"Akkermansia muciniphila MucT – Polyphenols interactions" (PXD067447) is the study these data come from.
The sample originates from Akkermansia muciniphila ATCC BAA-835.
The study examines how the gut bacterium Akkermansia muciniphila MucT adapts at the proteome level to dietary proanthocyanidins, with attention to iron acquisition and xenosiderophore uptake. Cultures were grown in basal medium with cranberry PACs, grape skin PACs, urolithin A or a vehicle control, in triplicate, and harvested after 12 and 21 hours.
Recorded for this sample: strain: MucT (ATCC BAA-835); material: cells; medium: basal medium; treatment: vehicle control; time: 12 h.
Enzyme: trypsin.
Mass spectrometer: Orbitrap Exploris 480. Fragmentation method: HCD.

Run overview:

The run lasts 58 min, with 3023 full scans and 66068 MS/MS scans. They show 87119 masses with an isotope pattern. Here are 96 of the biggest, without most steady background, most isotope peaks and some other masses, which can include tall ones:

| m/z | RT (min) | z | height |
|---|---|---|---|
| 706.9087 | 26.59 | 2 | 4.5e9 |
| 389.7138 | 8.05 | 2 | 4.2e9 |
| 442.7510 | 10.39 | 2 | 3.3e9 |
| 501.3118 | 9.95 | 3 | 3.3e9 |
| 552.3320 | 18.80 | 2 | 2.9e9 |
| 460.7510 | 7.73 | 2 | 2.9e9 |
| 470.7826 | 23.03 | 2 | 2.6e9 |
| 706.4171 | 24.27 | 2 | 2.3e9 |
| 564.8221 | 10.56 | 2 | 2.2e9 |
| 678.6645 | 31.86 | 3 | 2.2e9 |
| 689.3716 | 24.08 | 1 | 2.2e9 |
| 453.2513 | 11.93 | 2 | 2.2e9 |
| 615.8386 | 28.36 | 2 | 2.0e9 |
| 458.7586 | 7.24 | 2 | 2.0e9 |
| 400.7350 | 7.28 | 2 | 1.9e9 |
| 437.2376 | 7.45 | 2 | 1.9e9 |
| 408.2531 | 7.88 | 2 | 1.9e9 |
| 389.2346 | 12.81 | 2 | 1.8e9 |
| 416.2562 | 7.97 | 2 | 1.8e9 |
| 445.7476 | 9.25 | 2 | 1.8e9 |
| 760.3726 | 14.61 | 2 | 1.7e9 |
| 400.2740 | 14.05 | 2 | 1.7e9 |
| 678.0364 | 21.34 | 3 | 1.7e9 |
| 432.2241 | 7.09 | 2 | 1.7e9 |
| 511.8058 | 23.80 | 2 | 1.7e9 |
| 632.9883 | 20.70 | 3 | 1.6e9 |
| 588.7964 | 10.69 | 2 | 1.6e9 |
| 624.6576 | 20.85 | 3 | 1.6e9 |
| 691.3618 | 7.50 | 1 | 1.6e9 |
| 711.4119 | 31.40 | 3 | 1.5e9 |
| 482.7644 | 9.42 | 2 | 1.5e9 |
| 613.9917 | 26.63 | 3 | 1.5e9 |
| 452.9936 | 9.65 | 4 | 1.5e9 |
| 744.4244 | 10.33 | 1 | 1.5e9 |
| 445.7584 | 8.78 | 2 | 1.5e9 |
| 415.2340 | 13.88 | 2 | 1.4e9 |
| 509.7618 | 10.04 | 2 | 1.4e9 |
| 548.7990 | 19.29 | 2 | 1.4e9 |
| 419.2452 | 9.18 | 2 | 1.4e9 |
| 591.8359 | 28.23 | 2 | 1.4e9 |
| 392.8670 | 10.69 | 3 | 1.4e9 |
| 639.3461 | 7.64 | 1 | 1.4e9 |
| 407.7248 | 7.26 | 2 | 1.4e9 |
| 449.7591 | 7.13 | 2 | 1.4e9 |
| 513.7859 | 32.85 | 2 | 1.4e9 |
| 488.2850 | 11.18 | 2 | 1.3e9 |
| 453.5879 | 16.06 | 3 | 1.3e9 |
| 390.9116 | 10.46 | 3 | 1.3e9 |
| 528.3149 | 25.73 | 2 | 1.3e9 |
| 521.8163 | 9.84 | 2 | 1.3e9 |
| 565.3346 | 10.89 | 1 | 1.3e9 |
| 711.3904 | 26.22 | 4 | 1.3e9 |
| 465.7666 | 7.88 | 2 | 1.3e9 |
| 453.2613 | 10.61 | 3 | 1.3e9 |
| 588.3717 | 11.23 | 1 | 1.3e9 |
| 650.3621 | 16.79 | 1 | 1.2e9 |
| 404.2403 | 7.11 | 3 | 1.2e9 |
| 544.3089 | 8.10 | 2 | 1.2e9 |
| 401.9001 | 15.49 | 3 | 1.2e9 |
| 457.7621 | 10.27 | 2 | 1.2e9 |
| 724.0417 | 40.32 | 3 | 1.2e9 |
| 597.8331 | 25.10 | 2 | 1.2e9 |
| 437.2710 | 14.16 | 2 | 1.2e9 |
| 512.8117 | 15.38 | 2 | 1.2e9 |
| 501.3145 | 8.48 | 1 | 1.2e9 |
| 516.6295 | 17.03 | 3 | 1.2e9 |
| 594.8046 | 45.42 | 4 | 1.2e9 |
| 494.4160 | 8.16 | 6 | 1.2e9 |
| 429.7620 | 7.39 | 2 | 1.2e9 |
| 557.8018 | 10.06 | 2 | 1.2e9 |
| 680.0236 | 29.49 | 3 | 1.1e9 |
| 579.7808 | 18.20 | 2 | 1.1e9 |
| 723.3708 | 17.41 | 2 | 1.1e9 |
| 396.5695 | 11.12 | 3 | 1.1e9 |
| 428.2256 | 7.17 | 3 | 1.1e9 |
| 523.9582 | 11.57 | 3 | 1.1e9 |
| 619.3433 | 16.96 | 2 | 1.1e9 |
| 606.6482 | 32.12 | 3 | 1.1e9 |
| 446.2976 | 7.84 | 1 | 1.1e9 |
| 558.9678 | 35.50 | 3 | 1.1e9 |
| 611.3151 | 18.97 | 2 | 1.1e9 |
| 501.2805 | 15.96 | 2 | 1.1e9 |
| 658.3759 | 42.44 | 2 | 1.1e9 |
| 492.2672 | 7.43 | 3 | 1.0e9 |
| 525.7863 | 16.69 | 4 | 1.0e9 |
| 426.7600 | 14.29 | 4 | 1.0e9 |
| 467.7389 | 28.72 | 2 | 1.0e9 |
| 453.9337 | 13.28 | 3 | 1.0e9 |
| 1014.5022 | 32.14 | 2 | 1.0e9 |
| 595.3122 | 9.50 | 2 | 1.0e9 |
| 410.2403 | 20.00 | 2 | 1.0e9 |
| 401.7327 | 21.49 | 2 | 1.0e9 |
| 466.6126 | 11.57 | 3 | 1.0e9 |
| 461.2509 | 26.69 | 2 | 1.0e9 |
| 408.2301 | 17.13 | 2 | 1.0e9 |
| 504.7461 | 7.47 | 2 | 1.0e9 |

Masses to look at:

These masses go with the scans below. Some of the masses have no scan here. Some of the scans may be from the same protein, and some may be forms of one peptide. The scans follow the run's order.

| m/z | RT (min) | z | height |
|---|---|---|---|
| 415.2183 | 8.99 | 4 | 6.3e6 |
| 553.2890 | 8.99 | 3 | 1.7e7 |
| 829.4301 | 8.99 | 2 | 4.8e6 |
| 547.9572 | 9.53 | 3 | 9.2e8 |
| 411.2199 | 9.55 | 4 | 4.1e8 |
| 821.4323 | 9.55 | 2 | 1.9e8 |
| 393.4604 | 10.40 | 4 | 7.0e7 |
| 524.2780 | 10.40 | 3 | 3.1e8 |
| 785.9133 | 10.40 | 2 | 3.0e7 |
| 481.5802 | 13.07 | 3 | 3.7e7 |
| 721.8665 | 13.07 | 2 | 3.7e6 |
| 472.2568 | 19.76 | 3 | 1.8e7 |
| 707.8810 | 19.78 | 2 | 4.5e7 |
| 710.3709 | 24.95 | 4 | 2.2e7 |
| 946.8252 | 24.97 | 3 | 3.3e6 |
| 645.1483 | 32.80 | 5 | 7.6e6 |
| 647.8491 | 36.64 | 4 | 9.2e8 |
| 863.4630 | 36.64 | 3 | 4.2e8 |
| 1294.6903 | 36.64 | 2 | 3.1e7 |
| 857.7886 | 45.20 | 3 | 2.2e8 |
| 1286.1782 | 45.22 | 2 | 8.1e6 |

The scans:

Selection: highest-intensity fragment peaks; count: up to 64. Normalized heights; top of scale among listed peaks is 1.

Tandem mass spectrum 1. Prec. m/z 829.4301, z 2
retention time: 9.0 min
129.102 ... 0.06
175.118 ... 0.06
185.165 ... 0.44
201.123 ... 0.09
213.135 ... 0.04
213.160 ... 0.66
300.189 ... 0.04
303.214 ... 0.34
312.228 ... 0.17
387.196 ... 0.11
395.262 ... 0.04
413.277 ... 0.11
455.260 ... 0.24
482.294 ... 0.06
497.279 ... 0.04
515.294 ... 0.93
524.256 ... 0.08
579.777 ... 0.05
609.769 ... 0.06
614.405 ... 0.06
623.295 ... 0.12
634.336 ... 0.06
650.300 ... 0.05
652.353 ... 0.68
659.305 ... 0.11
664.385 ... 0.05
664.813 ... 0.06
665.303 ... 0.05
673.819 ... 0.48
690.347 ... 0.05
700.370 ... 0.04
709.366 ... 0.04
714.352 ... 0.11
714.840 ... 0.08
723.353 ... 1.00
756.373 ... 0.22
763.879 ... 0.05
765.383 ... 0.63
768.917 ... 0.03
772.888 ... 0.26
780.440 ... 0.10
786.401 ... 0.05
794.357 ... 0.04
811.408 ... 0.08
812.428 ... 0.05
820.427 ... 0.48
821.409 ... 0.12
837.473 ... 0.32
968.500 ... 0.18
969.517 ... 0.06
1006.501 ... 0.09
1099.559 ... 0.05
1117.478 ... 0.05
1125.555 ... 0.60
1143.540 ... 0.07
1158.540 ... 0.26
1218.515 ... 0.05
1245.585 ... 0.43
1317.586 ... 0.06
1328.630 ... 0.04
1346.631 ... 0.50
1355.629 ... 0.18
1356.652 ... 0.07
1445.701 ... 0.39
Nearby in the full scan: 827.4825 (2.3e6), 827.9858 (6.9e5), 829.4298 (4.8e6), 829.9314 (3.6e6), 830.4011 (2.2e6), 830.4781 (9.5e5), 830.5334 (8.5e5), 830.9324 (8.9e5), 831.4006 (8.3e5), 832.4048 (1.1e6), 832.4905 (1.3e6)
What each peak is:
y2: 303.214
y4: 515.294
y5: 652.353
y6: 780.440
y7: 837.473
y9: 1158.540
y9^2: 579.777
y10: 1245.585
y10^2: 623.295
y11: 1346.631
y11^2: 673.819
y12: 1445.701
y12^2: 723.353
y13^2: 772.888
b2: 213.160
b3: 312.228
b4: 413.277
b9: 1006.501
b13^2: 756.373
y1-H2O: 129.102
y4-H2O: 497.279
y5-H2O: 634.336
y11-H2O: 1328.630
y11-H2O^2: 664.813
y11-NH3^2: 665.303
y12-H2O^2: 714.352
y12-NH3^2: 714.840
y13-H2O^2: 763.879
b4-H2O: 395.262
b5-H2O: 482.294
b10-H2O: 1125.555
a2: 185.165
prec-H2O^2: 820.427
int(VT): 201.123
int(VVT): 300.189
Leading candidate: IVVTSC[Propionamide]M[Oxidation]GKHPDRK
Conf.: 0.90
Source protein: Large ribosomal subunit protein uL5 (rplE, B2UQM3)

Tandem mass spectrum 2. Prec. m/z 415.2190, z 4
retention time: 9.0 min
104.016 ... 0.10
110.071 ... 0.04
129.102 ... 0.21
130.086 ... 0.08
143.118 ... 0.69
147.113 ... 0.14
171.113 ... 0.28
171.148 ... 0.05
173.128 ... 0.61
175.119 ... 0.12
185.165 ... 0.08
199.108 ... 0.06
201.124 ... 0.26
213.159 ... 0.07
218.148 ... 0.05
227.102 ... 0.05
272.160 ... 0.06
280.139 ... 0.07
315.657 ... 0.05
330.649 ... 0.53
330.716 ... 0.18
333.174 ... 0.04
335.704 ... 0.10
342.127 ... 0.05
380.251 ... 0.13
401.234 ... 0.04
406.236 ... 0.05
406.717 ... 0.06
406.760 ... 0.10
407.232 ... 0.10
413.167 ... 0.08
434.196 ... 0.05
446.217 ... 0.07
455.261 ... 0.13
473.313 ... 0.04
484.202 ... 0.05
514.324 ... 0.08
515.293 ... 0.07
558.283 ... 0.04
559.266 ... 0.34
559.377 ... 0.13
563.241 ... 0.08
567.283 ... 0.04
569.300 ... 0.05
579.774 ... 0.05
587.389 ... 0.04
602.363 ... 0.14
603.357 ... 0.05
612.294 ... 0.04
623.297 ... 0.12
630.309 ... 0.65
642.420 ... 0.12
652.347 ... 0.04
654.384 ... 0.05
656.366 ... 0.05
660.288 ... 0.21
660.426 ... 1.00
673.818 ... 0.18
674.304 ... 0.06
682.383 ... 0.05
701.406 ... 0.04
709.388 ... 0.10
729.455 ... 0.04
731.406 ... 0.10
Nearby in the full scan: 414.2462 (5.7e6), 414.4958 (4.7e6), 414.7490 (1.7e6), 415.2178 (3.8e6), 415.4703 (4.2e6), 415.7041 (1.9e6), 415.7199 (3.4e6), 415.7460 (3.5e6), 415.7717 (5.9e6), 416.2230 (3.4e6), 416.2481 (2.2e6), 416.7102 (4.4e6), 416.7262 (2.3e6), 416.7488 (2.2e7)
What each peak is:
y1: 147.113
y4: 515.293
y5: 652.347
y9^2: 579.774
y10^2: 623.297
y11^2: 673.818
b2: 213.159
y1-H2O: 129.102
y1-NH3: 130.086
b11-NH3^2: 612.294
a2: 185.165
H immonium: 110.071
Leading candidate: IVVTSC[Propionamide]M[Oxidation]GKHPDRK
Conf.: 0.35
Source protein: Large ribosomal subunit protein uL5 (rplE, B2UQM3), if the peptide is right

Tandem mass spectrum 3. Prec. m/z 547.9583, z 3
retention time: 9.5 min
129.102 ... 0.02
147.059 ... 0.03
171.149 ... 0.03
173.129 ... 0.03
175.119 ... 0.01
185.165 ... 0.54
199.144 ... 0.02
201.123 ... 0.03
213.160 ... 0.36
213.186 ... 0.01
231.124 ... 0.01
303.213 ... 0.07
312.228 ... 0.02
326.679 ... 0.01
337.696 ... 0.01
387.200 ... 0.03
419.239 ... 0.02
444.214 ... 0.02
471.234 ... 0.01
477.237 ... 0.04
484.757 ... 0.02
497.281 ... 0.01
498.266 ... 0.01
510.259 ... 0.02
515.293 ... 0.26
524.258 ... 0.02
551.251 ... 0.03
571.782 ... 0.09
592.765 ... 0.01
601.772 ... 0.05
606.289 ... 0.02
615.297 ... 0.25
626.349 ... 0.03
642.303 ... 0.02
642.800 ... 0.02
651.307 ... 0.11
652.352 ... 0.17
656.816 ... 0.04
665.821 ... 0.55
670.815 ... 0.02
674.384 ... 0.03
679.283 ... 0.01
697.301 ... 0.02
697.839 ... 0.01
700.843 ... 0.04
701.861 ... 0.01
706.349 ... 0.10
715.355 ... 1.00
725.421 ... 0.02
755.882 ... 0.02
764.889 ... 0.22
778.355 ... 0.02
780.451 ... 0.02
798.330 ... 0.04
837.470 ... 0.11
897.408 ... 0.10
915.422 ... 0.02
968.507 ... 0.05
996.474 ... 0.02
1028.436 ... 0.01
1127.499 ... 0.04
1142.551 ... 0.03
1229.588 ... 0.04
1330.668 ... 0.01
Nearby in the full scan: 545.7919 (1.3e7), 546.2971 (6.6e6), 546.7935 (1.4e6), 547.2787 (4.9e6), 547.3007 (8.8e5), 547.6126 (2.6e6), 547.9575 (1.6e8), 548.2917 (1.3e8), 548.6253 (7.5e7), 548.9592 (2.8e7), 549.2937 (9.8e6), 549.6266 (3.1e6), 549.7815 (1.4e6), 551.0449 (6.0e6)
Compared with scan 1, this peptide measures about 15.99 Da lighter. Recurring here: scan 1's b2, b3, y2, y4, y5, y6 and y7. Shifted by that mass, divided by the ion's charge: that scan's y9 to 1142.551, y9^2 to 571.782, y10 to 1229.588, y10^2 to 615.297, y11^2 to 665.821.
What each peak is:
y2: 303.213
y4: 515.293
y5: 652.352
y5^2: 326.679
y6: 780.451
y7: 837.470
y7^2: 419.239
y8: 968.507
y8^2: 484.757
y9: 1142.551
y9^2: 571.782
y10: 1229.588
y10^2: 615.297
y11^2: 665.821
y11^3: 444.214
y12^2: 715.355
y12^3: 477.237
y13^2: 764.889
y13^3: 510.259
b2: 213.160
b3: 312.228
y1-H2O: 129.102
y4-H2O: 497.281
y4-NH3: 498.266
y10-H2O^2: 606.289
y11-H2O^2: 656.816
y12-H2O^2: 706.349
y13-H2O^2: 755.882
a2: 185.165
int(VV-CO): 171.149
int(VT-CO): 173.129
int(VV): 199.144
int(VT): 201.123
Leading candidate: IVVTSC[Propionamide]MGKHPDRK
Conf.: 0.90
Source protein: Large ribosomal subunit protein uL5 (rplE, B2UQM3)

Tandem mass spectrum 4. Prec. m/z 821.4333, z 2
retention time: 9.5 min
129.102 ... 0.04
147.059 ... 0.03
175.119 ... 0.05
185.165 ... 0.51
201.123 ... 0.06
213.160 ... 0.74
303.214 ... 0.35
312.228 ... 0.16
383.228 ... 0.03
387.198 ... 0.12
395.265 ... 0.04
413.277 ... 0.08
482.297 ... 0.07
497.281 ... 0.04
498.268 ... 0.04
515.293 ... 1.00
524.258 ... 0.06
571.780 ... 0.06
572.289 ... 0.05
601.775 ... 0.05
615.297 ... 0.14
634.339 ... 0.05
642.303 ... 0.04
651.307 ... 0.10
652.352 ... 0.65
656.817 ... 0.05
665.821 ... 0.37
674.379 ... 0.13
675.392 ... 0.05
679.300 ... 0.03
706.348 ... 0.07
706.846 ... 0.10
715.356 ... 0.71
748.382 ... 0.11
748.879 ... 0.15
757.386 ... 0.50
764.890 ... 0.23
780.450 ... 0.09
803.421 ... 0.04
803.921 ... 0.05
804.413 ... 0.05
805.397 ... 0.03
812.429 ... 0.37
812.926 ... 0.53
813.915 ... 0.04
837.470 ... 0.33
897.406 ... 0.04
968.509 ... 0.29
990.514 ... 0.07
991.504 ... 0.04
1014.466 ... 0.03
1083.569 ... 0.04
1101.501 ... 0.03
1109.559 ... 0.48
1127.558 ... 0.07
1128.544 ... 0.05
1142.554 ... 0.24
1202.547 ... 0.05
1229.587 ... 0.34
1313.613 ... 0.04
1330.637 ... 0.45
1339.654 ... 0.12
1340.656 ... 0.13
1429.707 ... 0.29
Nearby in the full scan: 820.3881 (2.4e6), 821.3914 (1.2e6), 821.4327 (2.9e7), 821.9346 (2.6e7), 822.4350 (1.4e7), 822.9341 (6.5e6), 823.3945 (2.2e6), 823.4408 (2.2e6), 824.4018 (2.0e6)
Same neutral mass as scan 3, in a different charge state and at about the same time. Shared peaks include that scan's y8, y9, y9^2, y10, y10^2, y11^2, y12^2 and y13^2.
What each peak is:
y2: 303.214
y4: 515.293
y5: 652.352
y6: 780.450
y7: 837.470
y8: 968.509
y9: 1142.554
y9^2: 571.780
y10: 1229.587
y10^2: 615.297
y11: 1330.637
y11^2: 665.821
y12: 1429.707
y12^2: 715.356
y13^2: 764.890
b2: 213.160
b3: 312.228
b4: 413.277
b7: 805.397
b9: 990.514
b12: 1339.654
b13^2: 748.382
y1-H2O: 129.102
y4-H2O: 497.281
y4-NH3: 498.268
y5-H2O: 634.339
y11-NH3: 1313.613
y11-H2O^2: 656.817
y12-H2O^2: 706.348
y12-NH3^2: 706.846
b4-H2O: 395.265
b5-H2O: 482.297
b10-H2O: 1109.559
a2: 185.165
prec-H2O^2: 812.429
prec-NH3^2: 812.926
int(VT): 201.123
b13^2+i: 748.879
b12+i: 1340.656
Leading candidate: IVVTSC[Propionamide]MGKHPDRK
Conf.: 0.90
Source protein: Large ribosomal subunit protein uL5 (rplE, B2UQM3)

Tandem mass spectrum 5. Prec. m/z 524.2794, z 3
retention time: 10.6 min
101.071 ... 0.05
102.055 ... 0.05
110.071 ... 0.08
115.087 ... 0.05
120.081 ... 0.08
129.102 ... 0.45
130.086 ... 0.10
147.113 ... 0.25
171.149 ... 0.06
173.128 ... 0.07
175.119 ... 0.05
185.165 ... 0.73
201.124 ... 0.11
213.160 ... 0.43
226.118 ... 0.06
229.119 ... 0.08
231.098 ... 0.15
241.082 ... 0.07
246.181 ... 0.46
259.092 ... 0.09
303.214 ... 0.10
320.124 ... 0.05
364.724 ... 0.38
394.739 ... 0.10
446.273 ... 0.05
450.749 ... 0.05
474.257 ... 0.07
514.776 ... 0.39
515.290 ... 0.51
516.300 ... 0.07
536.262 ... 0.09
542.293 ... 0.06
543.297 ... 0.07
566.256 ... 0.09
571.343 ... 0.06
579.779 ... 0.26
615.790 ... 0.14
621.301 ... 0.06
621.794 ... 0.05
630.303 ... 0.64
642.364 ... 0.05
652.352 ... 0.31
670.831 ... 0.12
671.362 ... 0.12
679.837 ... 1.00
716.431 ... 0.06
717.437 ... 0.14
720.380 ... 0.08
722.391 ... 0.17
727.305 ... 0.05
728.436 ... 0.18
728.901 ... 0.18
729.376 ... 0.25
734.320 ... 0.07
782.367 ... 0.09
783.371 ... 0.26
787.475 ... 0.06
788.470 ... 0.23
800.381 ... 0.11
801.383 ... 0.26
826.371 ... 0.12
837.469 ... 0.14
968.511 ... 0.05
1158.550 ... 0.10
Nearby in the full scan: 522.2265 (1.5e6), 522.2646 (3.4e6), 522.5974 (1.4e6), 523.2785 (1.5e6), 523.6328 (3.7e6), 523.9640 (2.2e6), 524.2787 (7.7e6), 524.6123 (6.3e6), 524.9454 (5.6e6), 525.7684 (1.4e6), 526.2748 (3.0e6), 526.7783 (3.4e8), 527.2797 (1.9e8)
Against scan 4, the neutral mass is about 71.04 Da lighter. Recurring here: scan 4's b2, y2, y4, y5, y7 and y8. Moved by the same mass, divided by the ion's charge: scan 4's y9^2 to 536.262, y10 to 1158.550, y10^2 to 579.779, y11^2 to 630.303, y12^2 to 679.837.
What each peak is:
y1: 147.113
y2: 303.214
y4: 515.290
y5: 652.352
y7: 837.469
y8: 968.511
y9^2: 536.262
y10: 1158.550
y10^2: 579.779
y11^2: 630.303
y12^2: 679.837
y13^2: 729.376
b2: 213.160
y1-H2O: 129.102
y1-NH3: 130.086
y11-H2O^2: 621.301
y11-NH3^2: 621.794
y12-H2O^2: 670.831
a2: 185.165
int(VT-CO): 173.128
int(VT): 201.124
H immonium: 110.071
Leading candidate: IVVTSCMGKHPDRK
Conf.: 0.99
Source protein: Large ribosomal subunit protein uL5 (rplE, B2UQM3)

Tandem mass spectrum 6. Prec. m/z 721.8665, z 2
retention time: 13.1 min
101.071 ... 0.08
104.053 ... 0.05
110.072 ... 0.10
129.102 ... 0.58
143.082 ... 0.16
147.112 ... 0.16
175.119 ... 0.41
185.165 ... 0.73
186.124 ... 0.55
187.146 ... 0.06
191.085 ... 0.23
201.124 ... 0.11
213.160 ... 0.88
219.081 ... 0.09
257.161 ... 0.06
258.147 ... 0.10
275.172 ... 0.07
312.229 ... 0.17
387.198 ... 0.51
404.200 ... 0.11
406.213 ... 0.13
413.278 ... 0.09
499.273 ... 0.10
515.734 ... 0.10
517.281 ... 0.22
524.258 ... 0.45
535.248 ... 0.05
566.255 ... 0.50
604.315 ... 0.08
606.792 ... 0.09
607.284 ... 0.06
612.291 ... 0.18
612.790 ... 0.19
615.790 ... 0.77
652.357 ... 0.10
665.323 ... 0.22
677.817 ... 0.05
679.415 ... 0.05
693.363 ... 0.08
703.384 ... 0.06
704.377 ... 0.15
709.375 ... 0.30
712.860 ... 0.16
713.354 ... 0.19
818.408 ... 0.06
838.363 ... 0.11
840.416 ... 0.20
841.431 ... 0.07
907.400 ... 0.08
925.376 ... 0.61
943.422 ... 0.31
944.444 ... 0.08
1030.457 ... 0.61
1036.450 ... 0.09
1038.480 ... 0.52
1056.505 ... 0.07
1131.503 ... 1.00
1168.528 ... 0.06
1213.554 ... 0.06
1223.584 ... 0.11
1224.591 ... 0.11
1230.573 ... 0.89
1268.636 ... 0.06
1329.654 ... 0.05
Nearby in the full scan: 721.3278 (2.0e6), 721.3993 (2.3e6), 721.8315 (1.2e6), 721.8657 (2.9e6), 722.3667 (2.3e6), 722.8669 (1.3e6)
Relative to scan 5, this peptide measures about 128.10 Da lighter. Recurring here: scan 5's b2. Moved by the same mass: scan 5's y2 to 175.119 (y1 here), y4 to 387.198 (y3 here), y5 to 524.258 (y4 here), y7 to 709.375 (y6 here), y8 to 840.416 (y7 here).
What each peak is:
y1: 175.119
y3: 387.198
y4: 524.258
y5: 652.357
y6: 709.375
y7: 840.416
y8: 943.422
y9: 1030.457
y9^2: 515.734
y10: 1131.503
y10^2: 566.255
y11: 1230.573
y11^2: 615.790
y12: 1329.654
y12^2: 665.323
b2: 213.160
b3: 312.229
b4: 413.278
y11-NH3: 1213.554
a2: 185.165
prec-H2O^2: 712.860
prec-NH3^2: 713.354
int(GK): 186.124
int(VT): 201.124
M immonium: 104.053
H immonium: 110.072
Leading candidate: IVVTSCMGKHPDR
Conf.: 0.99
Source protein: Large ribosomal subunit protein uL5 (rplE, B2UQM3)

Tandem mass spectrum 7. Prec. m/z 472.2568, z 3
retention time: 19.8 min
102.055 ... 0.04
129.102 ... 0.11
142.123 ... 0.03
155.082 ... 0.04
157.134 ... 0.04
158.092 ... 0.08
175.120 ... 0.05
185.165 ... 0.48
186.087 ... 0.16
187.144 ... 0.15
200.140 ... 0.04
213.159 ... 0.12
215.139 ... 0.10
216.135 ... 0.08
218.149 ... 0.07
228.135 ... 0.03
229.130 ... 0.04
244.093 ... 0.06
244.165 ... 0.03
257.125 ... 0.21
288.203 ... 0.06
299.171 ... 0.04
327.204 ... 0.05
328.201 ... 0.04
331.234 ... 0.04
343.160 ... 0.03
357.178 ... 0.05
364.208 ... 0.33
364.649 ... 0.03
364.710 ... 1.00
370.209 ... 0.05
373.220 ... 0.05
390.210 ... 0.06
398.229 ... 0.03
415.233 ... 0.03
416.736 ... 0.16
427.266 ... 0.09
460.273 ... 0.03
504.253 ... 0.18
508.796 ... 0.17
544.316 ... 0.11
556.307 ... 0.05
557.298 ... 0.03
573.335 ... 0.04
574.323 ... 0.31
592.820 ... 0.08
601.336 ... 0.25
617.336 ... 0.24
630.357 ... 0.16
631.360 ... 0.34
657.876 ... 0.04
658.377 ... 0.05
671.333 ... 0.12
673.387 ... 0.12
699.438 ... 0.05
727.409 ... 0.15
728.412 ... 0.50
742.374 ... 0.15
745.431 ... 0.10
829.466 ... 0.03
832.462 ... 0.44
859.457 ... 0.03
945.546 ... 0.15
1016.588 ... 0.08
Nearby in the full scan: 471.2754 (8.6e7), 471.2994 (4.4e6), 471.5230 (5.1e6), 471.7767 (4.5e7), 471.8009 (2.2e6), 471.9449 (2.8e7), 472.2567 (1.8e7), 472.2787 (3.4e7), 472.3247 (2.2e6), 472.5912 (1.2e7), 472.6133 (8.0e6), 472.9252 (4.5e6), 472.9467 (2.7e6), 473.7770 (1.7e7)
What each peak is:
y2: 218.149
y3: 331.234
y4: 460.273
y5: 574.323
y6: 673.387
y8: 859.457
b3: 328.201
b4: 427.266
b5: 556.307
b6: 671.333
b7: 742.374
y1-H2O: 129.102
y2-H2O: 200.140
y5-NH3: 557.298
y7-NH3: 727.409
y7-NH3^2: 364.208
E immonium: 102.055
Leading candidate: KQAVEDAVNEIAK
Conf.: 0.99
Source protein: Large ribosomal subunit protein uL5 (rplE, B2UQM3)
Probable second peptide in the scan: VINAAISKLNSAGR (3+, m/z 471.94): y1 175.120, b2 213.159, b3 327.204, y4 390.210, y5 504.253, y6 617.336, y7 745.431, y8 832.462, y9 945.546, y10 1016.588

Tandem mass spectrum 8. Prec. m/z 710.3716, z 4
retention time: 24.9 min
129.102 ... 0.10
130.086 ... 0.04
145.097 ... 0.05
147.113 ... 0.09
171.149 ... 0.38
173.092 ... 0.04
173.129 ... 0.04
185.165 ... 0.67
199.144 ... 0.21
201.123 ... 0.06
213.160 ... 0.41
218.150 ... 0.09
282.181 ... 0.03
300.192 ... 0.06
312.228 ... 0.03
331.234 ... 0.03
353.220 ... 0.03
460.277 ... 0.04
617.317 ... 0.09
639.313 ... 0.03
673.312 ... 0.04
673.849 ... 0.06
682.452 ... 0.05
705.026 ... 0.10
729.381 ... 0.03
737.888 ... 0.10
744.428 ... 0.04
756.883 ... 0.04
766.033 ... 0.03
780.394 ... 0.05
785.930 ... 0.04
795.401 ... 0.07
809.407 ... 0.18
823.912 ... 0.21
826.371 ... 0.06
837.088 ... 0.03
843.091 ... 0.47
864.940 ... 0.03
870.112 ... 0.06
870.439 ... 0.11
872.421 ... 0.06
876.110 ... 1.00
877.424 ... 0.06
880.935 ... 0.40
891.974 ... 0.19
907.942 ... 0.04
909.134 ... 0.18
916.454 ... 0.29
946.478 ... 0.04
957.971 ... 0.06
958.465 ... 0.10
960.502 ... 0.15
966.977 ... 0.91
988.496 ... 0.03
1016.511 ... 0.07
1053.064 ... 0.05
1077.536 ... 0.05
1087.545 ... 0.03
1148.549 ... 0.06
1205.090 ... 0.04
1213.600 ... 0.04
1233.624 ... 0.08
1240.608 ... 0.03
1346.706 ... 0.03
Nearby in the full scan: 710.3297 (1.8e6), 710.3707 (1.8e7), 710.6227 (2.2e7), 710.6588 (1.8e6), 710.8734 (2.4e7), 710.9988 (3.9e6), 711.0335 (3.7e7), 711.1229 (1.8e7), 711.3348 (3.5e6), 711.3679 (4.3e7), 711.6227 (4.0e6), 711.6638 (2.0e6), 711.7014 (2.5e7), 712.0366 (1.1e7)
Against scan 5, this peptide measures about 1267.64 Da heavier. Shared peaks include that scan's b2 and y1. Moved by the same mass, divided by the ion's charge: scan 5's y10^2 to 1213.600 (y22^2 here).
What each peak is:
y1: 147.113
y2: 218.150
y3: 331.234
y4: 460.277
y7: 744.428
y9: 988.496
y14^2: 785.930
y16^2: 891.974
y17^2: 960.502
y19^2: 1053.064
y21^3: 780.394
y22^2: 1213.600
y22^3: 809.407
y23^3: 843.091
y24^3: 876.110
y25^3: 909.134
b2: 213.160
b3: 312.228
y1-H2O: 129.102
y1-NH3: 130.086
y2-NH3: 201.123
y22-NH3^2: 1205.090
a2: 185.165
Leading candidate: IVVTSCMGKHPDRKQAVEDAVNEIAK
Conf.: 0.99
Source protein: Large ribosomal subunit protein uL5 (rplE, B2UQM3)
Probable second peptide in the scan: VVTANGDQLGVMNTRDALEK (3+, m/z 711.04): b2 199.144, b3 300.192, y9 1077.536, y11 1233.624, y12 1346.706

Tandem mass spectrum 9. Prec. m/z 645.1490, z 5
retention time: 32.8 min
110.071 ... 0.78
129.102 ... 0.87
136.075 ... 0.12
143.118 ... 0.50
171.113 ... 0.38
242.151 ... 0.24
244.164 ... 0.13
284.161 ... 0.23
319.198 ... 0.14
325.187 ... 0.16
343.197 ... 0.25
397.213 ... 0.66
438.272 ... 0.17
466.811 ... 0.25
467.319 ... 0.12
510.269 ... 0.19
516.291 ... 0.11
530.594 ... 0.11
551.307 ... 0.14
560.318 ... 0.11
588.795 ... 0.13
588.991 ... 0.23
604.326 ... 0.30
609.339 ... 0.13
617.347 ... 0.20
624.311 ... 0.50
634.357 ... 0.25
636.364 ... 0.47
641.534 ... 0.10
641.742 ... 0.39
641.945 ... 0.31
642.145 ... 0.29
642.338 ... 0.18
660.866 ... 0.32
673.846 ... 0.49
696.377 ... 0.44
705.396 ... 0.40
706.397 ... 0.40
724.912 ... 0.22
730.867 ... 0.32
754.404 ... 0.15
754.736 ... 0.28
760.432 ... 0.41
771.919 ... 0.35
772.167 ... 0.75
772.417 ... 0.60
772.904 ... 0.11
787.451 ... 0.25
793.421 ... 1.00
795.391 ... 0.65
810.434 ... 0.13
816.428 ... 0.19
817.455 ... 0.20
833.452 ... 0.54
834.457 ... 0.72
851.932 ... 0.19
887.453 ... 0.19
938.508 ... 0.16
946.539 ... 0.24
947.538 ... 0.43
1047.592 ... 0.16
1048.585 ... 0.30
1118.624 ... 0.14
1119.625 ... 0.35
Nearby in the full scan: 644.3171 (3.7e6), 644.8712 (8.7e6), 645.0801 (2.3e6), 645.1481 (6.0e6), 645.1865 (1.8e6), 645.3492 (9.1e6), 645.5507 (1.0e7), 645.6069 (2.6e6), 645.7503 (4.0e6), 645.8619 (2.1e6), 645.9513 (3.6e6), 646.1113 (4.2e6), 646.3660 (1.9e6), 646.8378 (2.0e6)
What each peak is:
y4: 510.269
y5: 609.339
y6: 696.377
y7: 793.421
y7^2: 397.213
y11^2: 604.326
y12^2: 660.866
y13^2: 724.912
y14^2: 760.432
y17^2: 938.508
b7: 833.452
b10^2: 588.795
b11^2: 624.311
b12^2: 673.846
b13^2: 730.867
b14^2: 795.391
b14^3: 530.594
b15^2: 851.932
b16^2: 887.453
b22^3: 810.434
y9-H2O^2: 516.291
prec-H2O^5: 641.534
prec-NH3^5: 641.742
int(PSV): 284.161
H immonium: 110.071
Y immonium: 136.075
prec-NH3^5+i: 641.945
prec-NH3^5+2i: 642.145
Leading candidate: HPDRKQAVEDAVNEIAKITGQKPSVTYAR
Conf.: 0.99
Source protein: Large ribosomal subunit protein uL5 (rplE, B2UQM3)
Probable second peptide in the scan: GIATLQAAMLATK (2+, m/z 644.87): b2 171.113, b3 242.151, y3 319.198, b4 343.197, y6 634.357, y7 705.396, y9 946.539, y10 1047.592, y11 1118.624

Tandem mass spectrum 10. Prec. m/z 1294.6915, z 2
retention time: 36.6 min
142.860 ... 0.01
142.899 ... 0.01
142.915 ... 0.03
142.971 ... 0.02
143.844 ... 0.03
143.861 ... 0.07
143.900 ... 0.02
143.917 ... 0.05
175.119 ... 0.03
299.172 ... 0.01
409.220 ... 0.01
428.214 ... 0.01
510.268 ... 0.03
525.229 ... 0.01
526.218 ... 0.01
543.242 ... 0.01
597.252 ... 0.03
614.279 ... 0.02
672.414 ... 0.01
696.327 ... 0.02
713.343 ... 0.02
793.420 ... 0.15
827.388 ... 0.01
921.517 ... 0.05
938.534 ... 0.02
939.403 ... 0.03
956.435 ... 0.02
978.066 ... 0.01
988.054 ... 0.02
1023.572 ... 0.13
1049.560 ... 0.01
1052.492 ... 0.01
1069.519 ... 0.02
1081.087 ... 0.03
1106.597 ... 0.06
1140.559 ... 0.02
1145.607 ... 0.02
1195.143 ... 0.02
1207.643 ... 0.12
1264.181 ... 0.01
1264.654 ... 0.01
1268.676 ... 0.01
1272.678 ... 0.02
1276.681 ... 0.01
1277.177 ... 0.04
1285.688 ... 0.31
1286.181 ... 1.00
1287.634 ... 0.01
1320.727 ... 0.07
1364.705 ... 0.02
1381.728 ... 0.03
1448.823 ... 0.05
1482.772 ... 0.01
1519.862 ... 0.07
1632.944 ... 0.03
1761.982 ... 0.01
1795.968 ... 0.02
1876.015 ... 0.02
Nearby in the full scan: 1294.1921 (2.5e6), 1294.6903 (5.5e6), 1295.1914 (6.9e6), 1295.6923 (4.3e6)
What each peak is:
y1: 175.119
y3: 409.220
y4: 510.268
y7: 793.420
y8: 921.517
y10: 1106.597
y11: 1207.643
y12: 1320.727
y13: 1448.823
y14: 1519.862
y15: 1632.944
y16: 1761.982
y17: 1876.015
y18^2: 988.054
y19^2: 1023.572
y20^2: 1081.087
y21^2: 1145.607
y22^2: 1195.143
b3: 299.172
b4: 428.214
b5: 543.242
b6: 614.279
b7: 713.343
b8: 827.388
b9: 956.435
b10: 1069.519
b11: 1140.559
b13: 1381.728
b14: 1482.772
b17: 1795.968
b5-H2O: 525.229
b5-NH3: 526.218
b6-NH3: 597.252
b7-NH3: 696.327
b9-NH3: 939.403
b10-NH3: 1052.492
b13-NH3: 1364.705
prec-H2O^2: 1285.688
prec-NH3^2: 1286.181
Leading candidate: QAVEDAVNEIAKITGQKPSVTYAR
Conf.: 0.99
Source protein: Large ribosomal subunit protein uL5 (rplE, B2UQM3)

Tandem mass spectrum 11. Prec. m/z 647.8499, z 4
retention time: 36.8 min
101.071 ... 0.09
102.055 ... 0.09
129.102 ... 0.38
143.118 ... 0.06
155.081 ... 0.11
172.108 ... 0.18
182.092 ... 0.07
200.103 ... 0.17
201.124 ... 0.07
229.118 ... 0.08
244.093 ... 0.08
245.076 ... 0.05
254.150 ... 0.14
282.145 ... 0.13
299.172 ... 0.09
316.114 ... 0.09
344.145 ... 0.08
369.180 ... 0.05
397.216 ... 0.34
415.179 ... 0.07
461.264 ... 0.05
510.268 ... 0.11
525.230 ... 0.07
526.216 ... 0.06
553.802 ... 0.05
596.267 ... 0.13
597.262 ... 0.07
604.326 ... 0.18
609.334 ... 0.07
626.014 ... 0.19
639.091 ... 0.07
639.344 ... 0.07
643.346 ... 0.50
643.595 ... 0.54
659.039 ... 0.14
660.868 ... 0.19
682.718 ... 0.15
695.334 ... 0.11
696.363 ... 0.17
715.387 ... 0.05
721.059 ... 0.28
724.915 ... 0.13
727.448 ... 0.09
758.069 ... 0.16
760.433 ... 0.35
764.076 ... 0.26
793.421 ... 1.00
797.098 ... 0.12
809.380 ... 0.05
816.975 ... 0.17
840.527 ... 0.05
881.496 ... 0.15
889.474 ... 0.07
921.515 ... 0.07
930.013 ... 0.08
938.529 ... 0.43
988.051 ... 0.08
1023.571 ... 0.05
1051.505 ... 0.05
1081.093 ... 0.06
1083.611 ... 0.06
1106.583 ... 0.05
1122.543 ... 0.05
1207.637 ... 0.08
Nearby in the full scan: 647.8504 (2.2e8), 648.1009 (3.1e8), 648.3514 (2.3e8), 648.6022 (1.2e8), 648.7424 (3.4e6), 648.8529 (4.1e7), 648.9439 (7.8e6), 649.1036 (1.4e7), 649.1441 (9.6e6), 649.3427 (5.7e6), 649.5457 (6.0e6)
Same neutral mass as scan 10, in a different charge state and at about the same time. Recurring here: scan 10's y4, y7, y8, y10, y11, y18^2, y19^2 and y20^2.
What each peak is:
y4: 510.268
y5: 609.334
y6: 696.363
y7: 793.421
y7^2: 397.216
y8: 921.515
y8^2: 461.264
y10: 1106.583
y10^2: 553.802
y11: 1207.637
y11^2: 604.326
y12^2: 660.868
y13^2: 724.915
y14^2: 760.433
y15^2: 816.975
y16^2: 881.496
y17^2: 938.529
y17^3: 626.014
y18^2: 988.051
y18^3: 659.039
y19^2: 1023.571
y19^3: 682.718
y20^2: 1081.093
y20^3: 721.059
y21^3: 764.076
y22^3: 797.098
b2: 200.103
b3: 299.172
y17-NH3^2: 930.013
b2-H2O: 182.092
b3-NH3: 282.145
b5-H2O: 525.230
b5-NH3: 526.216
b6-H2O: 596.267
b7-H2O: 695.334
b8-H2O: 809.380
b10-H2O: 1051.505
b11-H2O: 1122.543
b17-H2O^2: 889.474
a1: 101.071
a2: 172.108
prec-H2O^4: 643.346
prec-NH3^4: 643.595
int(VT): 201.124
int(VE): 229.118
int(NE): 244.093
int(ED): 245.076
int(EDA): 316.114
int(VED): 344.145
E immonium: 102.055
Leading candidate: QAVEDAVNEIAKITGQKPSVTYAR
Conf.: 0.99
Source protein: Large ribosomal subunit protein uL5 (rplE, B2UQM3)

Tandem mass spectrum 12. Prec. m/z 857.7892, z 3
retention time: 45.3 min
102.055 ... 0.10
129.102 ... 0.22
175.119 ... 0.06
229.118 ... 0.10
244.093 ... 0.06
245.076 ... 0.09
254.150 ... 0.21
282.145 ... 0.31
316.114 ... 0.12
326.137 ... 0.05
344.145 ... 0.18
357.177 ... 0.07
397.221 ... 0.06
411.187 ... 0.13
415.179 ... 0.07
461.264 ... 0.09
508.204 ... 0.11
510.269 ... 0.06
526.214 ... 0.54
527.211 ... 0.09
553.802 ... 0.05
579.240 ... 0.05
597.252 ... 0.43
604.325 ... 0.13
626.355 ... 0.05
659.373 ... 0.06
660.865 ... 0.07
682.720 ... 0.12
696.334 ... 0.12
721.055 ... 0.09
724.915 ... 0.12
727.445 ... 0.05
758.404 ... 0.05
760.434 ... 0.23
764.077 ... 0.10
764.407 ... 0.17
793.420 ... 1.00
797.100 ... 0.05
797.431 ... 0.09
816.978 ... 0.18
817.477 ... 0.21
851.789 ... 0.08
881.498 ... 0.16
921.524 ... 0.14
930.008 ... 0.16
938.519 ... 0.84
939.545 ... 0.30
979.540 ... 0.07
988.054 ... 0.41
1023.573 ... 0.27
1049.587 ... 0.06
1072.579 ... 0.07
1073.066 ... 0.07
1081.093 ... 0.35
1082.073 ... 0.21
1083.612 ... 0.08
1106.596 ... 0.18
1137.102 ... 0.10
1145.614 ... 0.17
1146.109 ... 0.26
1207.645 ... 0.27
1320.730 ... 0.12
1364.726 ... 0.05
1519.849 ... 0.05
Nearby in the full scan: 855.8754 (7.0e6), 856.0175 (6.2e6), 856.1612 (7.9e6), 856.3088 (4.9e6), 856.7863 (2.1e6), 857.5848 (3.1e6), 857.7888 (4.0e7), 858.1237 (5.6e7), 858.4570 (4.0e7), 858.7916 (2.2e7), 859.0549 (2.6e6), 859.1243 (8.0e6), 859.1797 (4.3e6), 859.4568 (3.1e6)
Relative to scan 10, the neutral mass is about 17.02 Da lighter. Recurring here: scan 10's y10, y11, y12, y14, y18^2, y19^2, y20^2 and y21^2. Moved by the same mass: scan 10's b3 to 282.145, b4 to 411.187, b5 to 526.214, b6 to 597.252.
What each peak is:
y1: 175.119
y4: 510.269
y7: 793.420
y8: 921.524
y8^2: 461.264
y9: 1049.587
y10: 1106.596
y10^2: 553.802
y11: 1207.645
y11^2: 604.325
y12: 1320.730
y12^2: 660.865
y13^2: 724.915
y14: 1519.849
y14^2: 760.434
y15^2: 816.978
y16^2: 881.498
y17^2: 938.519
y18^2: 988.054
y19^2: 1023.573
y20^2: 1081.093
y21^2: 1145.614
y21^3: 764.077
y22^3: 797.100
b3: 282.145
b4: 411.187
b5: 526.214
b6: 597.252
b21^2: 1082.073
y17-NH3^2: 930.008
y18-NH3^2: 979.540
y20-NH3^2: 1072.579
y21-NH3^2: 1137.102
b5-H2O: 508.204
b6-H2O: 579.240
b21-H2O^2: 1073.066
a3: 254.150
prec-H2O^3: 851.789
int(VE): 229.118
int(NE): 244.093
int(ED): 245.076
int(EDA): 316.114
int(VED-H2O): 326.137
int(VED): 344.145
int(NEI): 357.177
E immonium: 102.055
y21^3+i: 764.407
y22^3+i: 797.431
y15^2+i: 817.477
y21^2+i: 1146.109
Leading candidate: [Gln->pyro-Glu]-QAVEDAVNEIAKITGQKPSVTYAR
Conf.: 0.99
Source protein: Large ribosomal subunit protein uL5 (rplE, B2UQM3)

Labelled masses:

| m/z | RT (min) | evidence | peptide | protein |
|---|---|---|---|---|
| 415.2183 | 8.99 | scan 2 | IVVTSC[Propionamide]M[Oxidation]GKHPDRK (only a guess) | rplE, if the peptide is right |
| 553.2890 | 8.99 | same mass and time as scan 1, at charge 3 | IVVTSC[Propionamide]M[Oxidation]GKHPDRK | rplE |
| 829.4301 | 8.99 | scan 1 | IVVTSC[Propionamide]M[Oxidation]GKHPDRK | rplE |
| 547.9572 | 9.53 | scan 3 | IVVTSC[Propionamide]MGKHPDRK | rplE |
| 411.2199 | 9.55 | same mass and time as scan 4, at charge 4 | IVVTSC[Propionamide]MGKHPDRK | rplE |
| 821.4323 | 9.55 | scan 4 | IVVTSC[Propionamide]MGKHPDRK | rplE |
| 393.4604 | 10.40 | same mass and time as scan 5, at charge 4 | IVVTSCMGKHPDRK | rplE |
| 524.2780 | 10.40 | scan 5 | IVVTSCMGKHPDRK | rplE |
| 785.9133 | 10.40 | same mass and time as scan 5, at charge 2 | IVVTSCMGKHPDRK | rplE |
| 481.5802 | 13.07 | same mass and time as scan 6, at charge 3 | IVVTSCMGKHPDR | rplE |
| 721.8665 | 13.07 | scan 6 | IVVTSCMGKHPDR | rplE |
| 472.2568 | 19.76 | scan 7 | KQAVEDAVNEIAK | rplE |
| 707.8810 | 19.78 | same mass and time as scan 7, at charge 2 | KQAVEDAVNEIAK | rplE |
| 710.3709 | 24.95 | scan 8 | IVVTSCMGKHPDRKQAVEDAVNEIAK | rplE |
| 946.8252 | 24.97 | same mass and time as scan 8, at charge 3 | IVVTSCMGKHPDRKQAVEDAVNEIAK | rplE |
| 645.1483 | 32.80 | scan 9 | HPDRKQAVEDAVNEIAKITGQKPSVTYAR | rplE |
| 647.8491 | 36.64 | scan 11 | QAVEDAVNEIAKITGQKPSVTYAR | rplE |
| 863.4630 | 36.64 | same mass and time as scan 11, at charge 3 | QAVEDAVNEIAKITGQKPSVTYAR | rplE |
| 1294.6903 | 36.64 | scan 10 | QAVEDAVNEIAKITGQKPSVTYAR | rplE |
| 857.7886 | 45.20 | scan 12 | [Gln->pyro-Glu]-QAVEDAVNEIAKITGQKPSVTYAR | rplE |
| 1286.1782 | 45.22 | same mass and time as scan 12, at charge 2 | [Gln->pyro-Glu]-QAVEDAVNEIAKITGQKPSVTYAR | rplE |

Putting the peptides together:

- Scans 1, 3, 4, 5, 6, 7, 8, 9, 10, 11 and 12: 6 peptides of Large ribosomal subunit protein uL5 (rplE, B2UQM3). These scans cover residues 36-73 of its 193 residues. Scan 2 may belong here too.